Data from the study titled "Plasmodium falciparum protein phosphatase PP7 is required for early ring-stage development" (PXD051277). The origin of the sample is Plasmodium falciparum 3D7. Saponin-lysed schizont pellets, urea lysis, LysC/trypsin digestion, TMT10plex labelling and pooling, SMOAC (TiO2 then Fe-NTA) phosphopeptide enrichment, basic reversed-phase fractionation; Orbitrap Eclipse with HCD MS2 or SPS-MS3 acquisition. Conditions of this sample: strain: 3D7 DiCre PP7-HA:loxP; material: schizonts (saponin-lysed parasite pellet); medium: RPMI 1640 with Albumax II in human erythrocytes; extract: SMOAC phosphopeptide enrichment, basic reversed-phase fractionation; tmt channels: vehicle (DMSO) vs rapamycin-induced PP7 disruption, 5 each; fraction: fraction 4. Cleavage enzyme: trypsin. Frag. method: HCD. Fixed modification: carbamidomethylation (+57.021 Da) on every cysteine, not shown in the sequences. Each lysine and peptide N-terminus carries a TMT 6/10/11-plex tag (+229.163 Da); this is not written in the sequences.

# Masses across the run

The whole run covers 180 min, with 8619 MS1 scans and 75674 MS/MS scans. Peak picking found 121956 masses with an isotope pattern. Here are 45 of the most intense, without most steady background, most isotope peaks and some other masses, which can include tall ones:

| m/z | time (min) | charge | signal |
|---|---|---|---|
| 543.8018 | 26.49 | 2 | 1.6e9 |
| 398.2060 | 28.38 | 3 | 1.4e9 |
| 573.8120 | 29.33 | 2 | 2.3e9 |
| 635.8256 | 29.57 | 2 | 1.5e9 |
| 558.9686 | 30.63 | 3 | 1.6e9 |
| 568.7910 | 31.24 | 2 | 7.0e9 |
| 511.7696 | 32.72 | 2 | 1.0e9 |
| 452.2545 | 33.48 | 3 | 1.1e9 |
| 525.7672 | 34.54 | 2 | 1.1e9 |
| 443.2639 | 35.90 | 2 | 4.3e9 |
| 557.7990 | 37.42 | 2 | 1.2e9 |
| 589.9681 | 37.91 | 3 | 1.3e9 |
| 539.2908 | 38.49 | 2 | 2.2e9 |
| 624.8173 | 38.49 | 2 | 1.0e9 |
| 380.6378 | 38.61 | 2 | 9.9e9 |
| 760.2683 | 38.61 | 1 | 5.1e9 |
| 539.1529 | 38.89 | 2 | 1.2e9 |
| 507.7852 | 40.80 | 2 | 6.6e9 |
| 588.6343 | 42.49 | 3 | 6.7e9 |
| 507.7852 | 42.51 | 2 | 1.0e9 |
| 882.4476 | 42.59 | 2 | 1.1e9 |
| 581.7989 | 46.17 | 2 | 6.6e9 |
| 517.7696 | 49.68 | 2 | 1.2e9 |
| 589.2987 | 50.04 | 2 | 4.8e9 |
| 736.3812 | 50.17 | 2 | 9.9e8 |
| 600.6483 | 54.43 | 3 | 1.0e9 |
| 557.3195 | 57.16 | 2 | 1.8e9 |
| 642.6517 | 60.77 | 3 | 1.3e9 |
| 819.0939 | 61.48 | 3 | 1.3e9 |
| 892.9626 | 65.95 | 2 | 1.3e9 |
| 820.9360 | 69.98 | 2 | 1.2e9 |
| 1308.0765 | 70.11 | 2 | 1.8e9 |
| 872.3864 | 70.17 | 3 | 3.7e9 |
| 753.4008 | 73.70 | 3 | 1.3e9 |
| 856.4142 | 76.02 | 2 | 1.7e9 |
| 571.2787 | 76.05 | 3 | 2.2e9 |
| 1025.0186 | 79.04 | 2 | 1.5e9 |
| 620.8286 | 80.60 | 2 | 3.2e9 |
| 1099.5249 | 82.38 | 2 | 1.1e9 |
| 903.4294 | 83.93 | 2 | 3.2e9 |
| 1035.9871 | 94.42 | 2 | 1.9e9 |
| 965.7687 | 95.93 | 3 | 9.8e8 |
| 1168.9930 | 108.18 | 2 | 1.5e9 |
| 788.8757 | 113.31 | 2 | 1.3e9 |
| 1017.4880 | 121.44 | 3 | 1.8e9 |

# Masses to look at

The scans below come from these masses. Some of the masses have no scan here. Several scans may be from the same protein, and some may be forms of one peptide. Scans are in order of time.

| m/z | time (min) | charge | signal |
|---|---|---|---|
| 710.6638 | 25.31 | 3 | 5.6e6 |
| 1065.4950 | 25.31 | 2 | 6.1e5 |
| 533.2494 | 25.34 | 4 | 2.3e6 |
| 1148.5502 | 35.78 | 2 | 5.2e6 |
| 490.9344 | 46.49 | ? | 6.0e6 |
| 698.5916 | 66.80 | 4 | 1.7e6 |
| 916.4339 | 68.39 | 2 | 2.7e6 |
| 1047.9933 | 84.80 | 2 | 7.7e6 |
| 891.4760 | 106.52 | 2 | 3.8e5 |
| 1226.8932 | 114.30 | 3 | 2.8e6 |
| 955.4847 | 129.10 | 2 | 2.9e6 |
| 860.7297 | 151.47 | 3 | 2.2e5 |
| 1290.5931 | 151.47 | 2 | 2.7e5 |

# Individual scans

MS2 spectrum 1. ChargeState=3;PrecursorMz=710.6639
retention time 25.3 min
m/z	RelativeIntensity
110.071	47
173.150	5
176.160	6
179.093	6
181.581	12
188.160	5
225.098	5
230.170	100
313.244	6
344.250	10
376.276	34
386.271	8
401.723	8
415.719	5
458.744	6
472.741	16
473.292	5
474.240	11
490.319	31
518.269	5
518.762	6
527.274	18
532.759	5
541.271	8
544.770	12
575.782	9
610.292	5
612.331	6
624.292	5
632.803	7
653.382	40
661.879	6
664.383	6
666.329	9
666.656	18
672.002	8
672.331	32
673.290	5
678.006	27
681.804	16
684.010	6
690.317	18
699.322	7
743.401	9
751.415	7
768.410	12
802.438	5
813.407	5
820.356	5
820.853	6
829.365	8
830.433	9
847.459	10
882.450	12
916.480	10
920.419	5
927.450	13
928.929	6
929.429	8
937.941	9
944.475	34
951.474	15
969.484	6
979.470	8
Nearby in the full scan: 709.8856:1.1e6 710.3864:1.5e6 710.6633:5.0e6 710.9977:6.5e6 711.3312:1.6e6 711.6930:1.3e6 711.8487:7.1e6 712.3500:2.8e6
Peptide call: RENNSNHS(+79.97)NDYNK (confidence 99%)
Source protein: Maf-like protein, putative (PF3D7_1313700, Q8IEH6)
Marked peaks: y(1)+ = 376.28, y(2)+ = 490.32, y(3)+ = 653.38, y(4)+ = 768.41, y(5)+ = 882.45, b(1)+ = 386.27, b(4)+ = 743.40, b(5)+ = 830.43, b(5)++ = 415.72, b(6)+ = 944.48, b(6)++ = 472.74, b(7)++ = 541.27, y(2)-NH3+ = 473.29, y(6)-H3PO4+ = 951.47, y(7)-H3PO4++ = 544.77, b(3)-NH3+ = 612.33, b(5)-NH3+ = 813.41, b(6)-NH3+ = 927.45, b(7)-NH3++ = 532.76, b(8)-H3PO4++ = 575.78, b(9)-H3PO4++ = 632.80, b(10)-H3PO4++ = 690.32, a(5)+ = 802.44, a(6)+ = 916.48, p-H3PO4+++ = 678.01, H immonium = 110.07, intact tag = 230.17

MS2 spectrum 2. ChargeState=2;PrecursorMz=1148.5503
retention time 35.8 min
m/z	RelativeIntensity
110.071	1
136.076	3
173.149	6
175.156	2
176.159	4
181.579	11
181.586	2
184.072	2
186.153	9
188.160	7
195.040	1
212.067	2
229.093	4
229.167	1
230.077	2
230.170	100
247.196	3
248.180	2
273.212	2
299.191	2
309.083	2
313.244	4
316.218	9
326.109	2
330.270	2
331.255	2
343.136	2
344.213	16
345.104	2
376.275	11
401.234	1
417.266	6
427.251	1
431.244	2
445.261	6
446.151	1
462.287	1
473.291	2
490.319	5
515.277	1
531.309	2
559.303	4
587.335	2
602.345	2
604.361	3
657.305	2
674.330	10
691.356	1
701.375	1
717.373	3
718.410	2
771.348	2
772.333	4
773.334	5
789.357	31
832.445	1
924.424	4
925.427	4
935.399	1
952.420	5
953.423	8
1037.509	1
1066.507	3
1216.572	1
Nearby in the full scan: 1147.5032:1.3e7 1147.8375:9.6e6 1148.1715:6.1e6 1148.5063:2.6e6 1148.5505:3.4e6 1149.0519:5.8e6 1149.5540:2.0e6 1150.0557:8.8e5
Peptide call: NTNDDYIGNNNNNNNK (confidence 99%)
Source protein: Myosin J, putative (PF3D7_1229800, A0A144A488)
Marked peaks: y(1)+ = 376.28, y(2)+ = 490.32, y(3)+ = 604.36, y(4)+ = 718.41, y(5)+ = 832.45, b(1)+ = 344.21, b(2)+ = 445.26, b(3)+ = 559.30, b(4)+ = 674.33, b(5)+ = 789.36, b(6)+ = 952.42, y(2)-NH3+ = 473.29, y(3)-NH3+ = 587.34, y(4)-NH3+ = 701.38, b(2)-H2O+ = 427.25, b(4)-NH3+ = 657.31, b(5)-H2O+ = 771.35, b(5)-NH3+ = 772.33, b(6)-NH3+ = 935.40, a(1)+ = 316.22, a(2)+ = 417.27, a(3)+ = 531.31, a(6)+ = 924.42, internal NNN = 343.14, internal NDD = 345.10, internal TNDD = 446.15, Y immonium = 136.08, intact tag = 230.17, a(6)+ M+1 = 925.43

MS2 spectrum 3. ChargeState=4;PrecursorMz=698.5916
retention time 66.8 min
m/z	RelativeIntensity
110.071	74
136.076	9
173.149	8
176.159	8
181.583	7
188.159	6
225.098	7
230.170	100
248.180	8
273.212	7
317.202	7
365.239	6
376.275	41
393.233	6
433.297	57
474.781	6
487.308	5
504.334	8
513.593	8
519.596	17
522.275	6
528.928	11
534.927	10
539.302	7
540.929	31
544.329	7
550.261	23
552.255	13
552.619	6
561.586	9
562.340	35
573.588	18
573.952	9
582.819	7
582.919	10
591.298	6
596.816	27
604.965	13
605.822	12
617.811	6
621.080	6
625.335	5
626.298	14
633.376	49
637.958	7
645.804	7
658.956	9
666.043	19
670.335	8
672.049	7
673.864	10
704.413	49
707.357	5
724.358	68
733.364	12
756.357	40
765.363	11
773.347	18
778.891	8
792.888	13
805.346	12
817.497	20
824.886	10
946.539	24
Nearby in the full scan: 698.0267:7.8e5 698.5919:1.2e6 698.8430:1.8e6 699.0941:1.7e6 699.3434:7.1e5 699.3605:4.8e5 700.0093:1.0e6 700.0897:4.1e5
Peptide call: YES(+79.97)KEDM(+15.99)GDHVELAAEGK (confidence 99%)
Source protein: Uncharacterized protein (PF3D7_1457400, Q8IKQ6)
Marked peaks: y(1)+ = 376.28, y(2)+ = 433.30, y(3)+ = 562.34, y(4)+ = 633.38, y(5)+ = 704.41, y(6)+ = 817.50, y(7)+ = 946.54, b(1)+ = 393.23, b(2)+ = 522.28, b(6)++ = 645.80, b(9)++ = 805.35, b(10)+++ = 582.92, b(12)+++ = 658.96, y(3)-H2O+ = 544.33, b(3)-H3PO4+ = 591.30, b(4)-H3PO4++ = 474.78, b(5)-H3PO4++ = 539.30, b(6)-H3PO4++ = 596.82, b(7)-H3PO4++ = 670.34, b(9)-H3PO4++ = 756.36, b(10)-H3PO4++ = 824.89, a(1)+ = 365.24, internal KE = 487.31, H immonium = 110.07, Y immonium = 136.08, intact tag = 230.17

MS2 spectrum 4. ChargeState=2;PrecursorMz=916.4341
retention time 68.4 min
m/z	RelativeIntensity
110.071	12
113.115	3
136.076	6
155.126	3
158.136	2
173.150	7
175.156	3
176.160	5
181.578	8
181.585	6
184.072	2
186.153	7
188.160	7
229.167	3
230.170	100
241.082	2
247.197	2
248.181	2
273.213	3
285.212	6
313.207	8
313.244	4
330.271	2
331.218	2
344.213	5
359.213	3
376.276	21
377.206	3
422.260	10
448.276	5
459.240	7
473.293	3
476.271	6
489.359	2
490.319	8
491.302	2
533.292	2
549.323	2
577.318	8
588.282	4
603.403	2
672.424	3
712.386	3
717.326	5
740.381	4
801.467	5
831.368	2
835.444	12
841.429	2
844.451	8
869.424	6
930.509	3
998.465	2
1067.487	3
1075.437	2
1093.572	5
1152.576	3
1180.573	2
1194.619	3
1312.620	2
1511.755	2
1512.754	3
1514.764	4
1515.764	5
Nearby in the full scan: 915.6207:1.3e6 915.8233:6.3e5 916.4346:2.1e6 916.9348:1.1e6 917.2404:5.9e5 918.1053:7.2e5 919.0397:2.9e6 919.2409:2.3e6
Peptide call: M(+15.99)YTYEES(+79.97)INK (confidence 99%)
Source protein: Myosin J, putative (PF3D7_1229800, A0A144A488)
Marked peaks: y(1)+ = 376.28, y(2)+ = 490.32, y(3)+ = 603.40, b(1)+ = 377.21, y(2)-NH3+ = 473.29, y(4)-H3PO4+ = 672.42, y(5)-H3PO4+ = 801.47, y(6)-H3PO4+ = 930.51, y(7)-H3PO4+ = 1093.57, y(8)-H3PO4+ = 1194.62, b(2)-CH4SO+ = 476.27, b(3)-CH4SO+ = 577.32, b(4)-CH4SO+ = 740.38, b(5)-CH4SO+ = 869.42, b(6)-CH4SO+ = 998.47, Y immonium = 136.08, intact tag = 230.17

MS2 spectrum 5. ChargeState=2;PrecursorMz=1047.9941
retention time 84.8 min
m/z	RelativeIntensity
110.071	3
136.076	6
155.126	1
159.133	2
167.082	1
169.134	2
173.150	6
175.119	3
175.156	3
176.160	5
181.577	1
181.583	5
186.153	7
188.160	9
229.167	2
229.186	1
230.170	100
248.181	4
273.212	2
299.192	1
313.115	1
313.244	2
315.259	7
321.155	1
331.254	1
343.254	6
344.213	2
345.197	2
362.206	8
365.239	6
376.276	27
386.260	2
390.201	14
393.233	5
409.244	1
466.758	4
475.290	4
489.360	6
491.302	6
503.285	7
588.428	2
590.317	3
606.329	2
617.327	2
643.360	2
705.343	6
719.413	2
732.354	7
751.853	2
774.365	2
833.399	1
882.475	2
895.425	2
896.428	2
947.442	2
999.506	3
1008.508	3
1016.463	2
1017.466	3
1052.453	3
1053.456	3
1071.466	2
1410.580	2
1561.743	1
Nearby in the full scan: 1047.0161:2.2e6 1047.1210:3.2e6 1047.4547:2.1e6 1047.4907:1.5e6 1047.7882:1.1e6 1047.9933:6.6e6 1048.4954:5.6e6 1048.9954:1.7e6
Peptide call: ICNDTNS(+79.97)VYLDDK (confidence 95%)
Source protein: Myosin J, putative (PF3D7_1229800, A0A144A488)
Marked peaks: y(1)+ = 376.28, y(2)+ = 491.30, y(3)+ = 606.33, y(4)+ = 719.41, y(5)+ = 882.48, b(1)+ = 343.25, b(2)+ = 503.29, b(3)+ = 617.33, b(4)+ = 732.35, b(5)+ = 833.40, b(6)+ = 947.44, b(7)-H3PO4+ = 1016.46, a(1)+ = 315.26, a(2)+ = 475.29, Y immonium = 136.08, intact tag = 230.17

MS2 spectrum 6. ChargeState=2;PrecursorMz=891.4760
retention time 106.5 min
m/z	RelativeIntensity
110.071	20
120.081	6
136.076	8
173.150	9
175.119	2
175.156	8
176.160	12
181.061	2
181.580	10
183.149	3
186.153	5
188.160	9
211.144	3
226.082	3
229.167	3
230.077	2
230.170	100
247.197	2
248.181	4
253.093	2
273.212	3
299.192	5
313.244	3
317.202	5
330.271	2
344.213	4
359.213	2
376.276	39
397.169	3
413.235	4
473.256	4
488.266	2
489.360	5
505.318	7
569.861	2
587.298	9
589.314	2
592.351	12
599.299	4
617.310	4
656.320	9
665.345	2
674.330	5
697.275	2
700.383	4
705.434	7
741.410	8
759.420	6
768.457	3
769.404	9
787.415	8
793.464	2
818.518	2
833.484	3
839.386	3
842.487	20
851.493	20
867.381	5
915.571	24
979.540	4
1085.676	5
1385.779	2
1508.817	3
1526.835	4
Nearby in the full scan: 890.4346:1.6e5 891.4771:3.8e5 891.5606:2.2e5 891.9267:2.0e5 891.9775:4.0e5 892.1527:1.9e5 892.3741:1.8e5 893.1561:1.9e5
Peptide call: S(+79.97)NGEGLPLLSEK (confidence 99%)
Source protein: Folate transporter 2 (PF3D7_1116500, Q8IIK1)
Marked peaks: y(1)+ = 376.28, y(2)+ = 505.32, y(3)+ = 592.35, y(4)+ = 705.43, y(5)+ = 818.52, y(6)+ = 915.57, y(8)+ = 1085.68, y(11)+ = 1385.78, b(1)+ = 397.17, b(4)+ = 697.28, b(6)+ = 867.38, b(2)-H3PO4+ = 413.24, b(4)-H3PO4+ = 599.30, b(5)-H3PO4+ = 656.32, b(6)-H3PO4+ = 769.40, b(8)-H3PO4+ = 979.54, a(6)+ = 839.39, p-H3PO4++ = 842.49, intact tag = 230.17

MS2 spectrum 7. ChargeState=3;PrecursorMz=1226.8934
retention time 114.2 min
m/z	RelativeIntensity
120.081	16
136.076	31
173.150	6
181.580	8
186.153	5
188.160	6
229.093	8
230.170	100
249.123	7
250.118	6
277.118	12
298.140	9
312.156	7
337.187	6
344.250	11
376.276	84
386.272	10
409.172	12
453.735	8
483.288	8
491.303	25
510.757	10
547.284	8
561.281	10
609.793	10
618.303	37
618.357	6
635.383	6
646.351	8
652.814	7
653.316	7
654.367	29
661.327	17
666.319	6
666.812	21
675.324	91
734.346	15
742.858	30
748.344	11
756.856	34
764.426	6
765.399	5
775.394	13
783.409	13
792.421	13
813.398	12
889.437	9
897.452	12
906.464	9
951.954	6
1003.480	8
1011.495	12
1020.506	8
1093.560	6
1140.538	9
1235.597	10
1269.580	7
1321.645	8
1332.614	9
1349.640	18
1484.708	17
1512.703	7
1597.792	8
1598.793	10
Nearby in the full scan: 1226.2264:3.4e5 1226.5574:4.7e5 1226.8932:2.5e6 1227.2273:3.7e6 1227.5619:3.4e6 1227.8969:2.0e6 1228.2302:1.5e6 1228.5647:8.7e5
Peptide call: RNYENNTNNYIFEVT(+79.97)DLEENNEYDK (confidence 99%)
Source protein: Uncharacterized protein (PF3D7_1457400, Q8IKQ6)
Marked peaks: y(1)+ = 376.28, y(2)+ = 491.30, y(3)+ = 654.37, y(4)+ = 783.41, y(5)+ = 897.45, y(6)+ = 1011.50, y(7)+ = 1140.54, y(8)+ = 1269.58, b(1)+ = 386.27, b(4)+ = 792.42, b(5)+ = 906.46, b(5)++ = 453.74, b(6)+ = 1020.51, b(6)++ = 510.76, b(7)++ = 561.28, b(8)+ = 1235.60, b(8)++ = 618.30, b(9)+ = 1349.64, b(9)++ = 675.32, b(10)+ = 1512.70, b(10)++ = 756.86, b(11)++ = 813.40, y(4)-H2O+ = 765.40, b(2)-NH3+ = 483.29, b(3)-NH3+ = 646.35, b(4)-NH3+ = 775.39, b(5)-NH3+ = 889.44, b(6)-NH3+ = 1003.48, b(8)-NH3++ = 609.79, b(9)-NH3+ = 1332.61, b(9)-H2O++ = 666.32, b(9)-NH3++ = 666.81, b(10)-NH3++ = 748.34, a(3)+ = 635.38, a(4)+ = 764.43, a(9)+ = 1321.65, a(10)+ = 1484.71, internal NN = 229.09, internal FE-CO = 249.12, internal FE = 277.12, F immonium = 120.08, Y immonium = 136.08, intact tag = 230.17

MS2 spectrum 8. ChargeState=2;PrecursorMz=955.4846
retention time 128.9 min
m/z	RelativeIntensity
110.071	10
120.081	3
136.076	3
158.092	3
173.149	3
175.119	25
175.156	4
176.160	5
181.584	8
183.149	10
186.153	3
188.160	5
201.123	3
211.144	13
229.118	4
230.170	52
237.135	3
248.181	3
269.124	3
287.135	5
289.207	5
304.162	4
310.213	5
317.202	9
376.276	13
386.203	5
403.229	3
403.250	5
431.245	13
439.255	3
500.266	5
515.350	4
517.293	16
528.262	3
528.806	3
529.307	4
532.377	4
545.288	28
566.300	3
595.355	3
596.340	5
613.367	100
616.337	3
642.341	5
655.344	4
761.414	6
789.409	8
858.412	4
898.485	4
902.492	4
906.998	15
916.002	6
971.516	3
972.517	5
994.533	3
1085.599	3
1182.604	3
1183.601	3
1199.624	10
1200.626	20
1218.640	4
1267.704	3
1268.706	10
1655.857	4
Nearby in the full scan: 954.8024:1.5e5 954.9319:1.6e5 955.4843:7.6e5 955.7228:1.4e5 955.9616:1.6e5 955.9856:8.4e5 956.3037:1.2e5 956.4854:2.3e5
Peptide call: SNNPFLS(+79.97)IDPIVER (confidence 99%)
Source protein: Folate transporter 2 (PF3D7_1116500, Q8IIK1)
Marked peaks: y(1)+ = 175.12, y(2)+ = 304.16, y(3)+ = 403.23, y(5)+ = 613.37, b(1)+ = 317.20, b(2)+ = 431.25, b(3)+ = 545.29, b(4)+ = 642.34, b(5)+ = 789.41, b(6)+ = 902.49, y(1)-NH3+ = 158.09, y(2)-NH3+ = 287.14, y(3)-NH3+ = 386.20, y(5)-H2O+ = 595.36, y(5)-NH3+ = 596.34, y(11)-H3PO4+ = 1267.70, b(3)-NH3+ = 528.26, b(7)-H3PO4+ = 971.52, b(9)-H3PO4+ = 1199.62, a(1)+ = 289.21, a(2)+ = 403.25, a(3)+ = 517.29, a(5)+ = 761.41, internal PI-CO = 183.15, internal ID-CO = 201.12, internal PI = 211.14, internal ID = 229.12, internal PIV = 310.21, internal IDPI = 439.26, F immonium = 120.08, intact tag = 230.17

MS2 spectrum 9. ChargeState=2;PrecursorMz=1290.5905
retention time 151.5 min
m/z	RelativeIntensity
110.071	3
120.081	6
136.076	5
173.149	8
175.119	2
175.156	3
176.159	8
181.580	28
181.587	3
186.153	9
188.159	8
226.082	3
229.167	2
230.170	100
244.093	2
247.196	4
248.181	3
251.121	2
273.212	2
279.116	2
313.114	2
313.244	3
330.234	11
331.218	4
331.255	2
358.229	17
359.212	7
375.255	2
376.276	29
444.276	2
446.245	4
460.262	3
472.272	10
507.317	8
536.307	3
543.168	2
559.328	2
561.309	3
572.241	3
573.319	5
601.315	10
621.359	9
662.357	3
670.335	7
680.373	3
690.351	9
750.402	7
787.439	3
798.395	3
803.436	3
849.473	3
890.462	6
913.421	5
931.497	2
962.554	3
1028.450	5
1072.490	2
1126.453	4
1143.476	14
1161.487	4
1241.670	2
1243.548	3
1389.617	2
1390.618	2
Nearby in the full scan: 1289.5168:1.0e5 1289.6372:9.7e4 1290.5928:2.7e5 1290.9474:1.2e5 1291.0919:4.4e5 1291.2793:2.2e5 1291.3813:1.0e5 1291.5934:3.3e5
Peptide call: QNES(+79.97)QDDDVFMLVENMK (confidence 99%)
Source protein: Myosin J, putative (PF3D7_1229800, A0A144A488)
Marked peaks: y(1)+ = 376.28, y(2)+ = 507.32, y(3)+ = 621.36, y(4)+ = 750.40, y(5)+ = 849.47, y(6)+ = 962.55, b(1)+ = 358.23, b(2)+ = 472.27, b(3)+ = 601.32, b(4)-H3PO4+ = 670.34, b(5)-H3PO4+ = 798.40, b(6)-H3PO4+ = 913.42, b(7)-H3PO4+ = 1028.45, b(8)-H3PO4+ = 1143.48, b(10)-H3PO4+ = 1389.62, a(1)+ = 330.23, a(2)+ = 444.28, a(3)+ = 573.32, F immonium = 120.08, intact tag = 230.17, b(10)-H3PO4+ M+1 = 1390.62

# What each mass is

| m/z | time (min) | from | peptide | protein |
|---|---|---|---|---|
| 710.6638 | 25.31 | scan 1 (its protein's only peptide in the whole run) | RENNSNHS(+79.97)NDYNK | Maf-like protein, putative (Q8IEH6) (rests on one peptide) |
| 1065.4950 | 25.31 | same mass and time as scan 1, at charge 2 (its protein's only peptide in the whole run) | RENNSNHS(+79.97)NDYNK | Maf-like protein, putative (Q8IEH6) (rests on one peptide) |
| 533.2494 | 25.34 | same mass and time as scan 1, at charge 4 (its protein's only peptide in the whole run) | RENNSNHS(+79.97)NDYNK | Maf-like protein, putative (Q8IEH6) (rests on one peptide) |
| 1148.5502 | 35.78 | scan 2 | NTNDDYIGNNNNNNNK | Myosin J, putative (A0A144A488) |
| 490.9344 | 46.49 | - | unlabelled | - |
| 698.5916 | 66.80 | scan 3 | YES(+79.97)KEDM(+15.99)GDHVELAAEGK | Uncharacterized protein (Q8IKQ6) |
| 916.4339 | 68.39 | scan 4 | M(+15.99)YTYEES(+79.97)INK | Myosin J, putative (A0A144A488) |
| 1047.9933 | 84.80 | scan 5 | ICNDTNS(+79.97)VYLDDK | Myosin J, putative (A0A144A488) |
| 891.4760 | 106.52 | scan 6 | S(+79.97)NGEGLPLLSEK | PF3D7_1116500 |
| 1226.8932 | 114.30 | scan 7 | RNYENNTNNYIFEVT(+79.97)DLEENNEYDK | Uncharacterized protein (Q8IKQ6) |
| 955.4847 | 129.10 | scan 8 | SNNPFLS(+79.97)IDPIVER | PF3D7_1116500 |
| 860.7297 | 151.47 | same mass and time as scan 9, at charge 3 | QNES(+79.97)QDDDVFMLVENMK | Myosin J, putative (A0A144A488) |
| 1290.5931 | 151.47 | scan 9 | QNES(+79.97)QDDDVFMLVENMK | Myosin J, putative (A0A144A488) |

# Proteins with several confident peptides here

- Scans 2, 4, 5 and 9: 4 peptides of Myosin J, putative (PF3D7_1229800, A0A144A488). These scans cover residues 927-939, 976-991, 1708-1724 and 2030-2039 of its 2274 residues.
- Scans 3 and 7: 2 peptides of Uncharacterized protein (PF3D7_1457400, Q8IKQ6). These scans cover residues 952-969 and 2387-2411 of its 3055 residues.
- Scans 6 and 8: 2 peptides of Folate transporter 2 (PF3D7_1116500, Q8IIK1). These scans cover residues 5-18 and 21-32 of its 455 residues.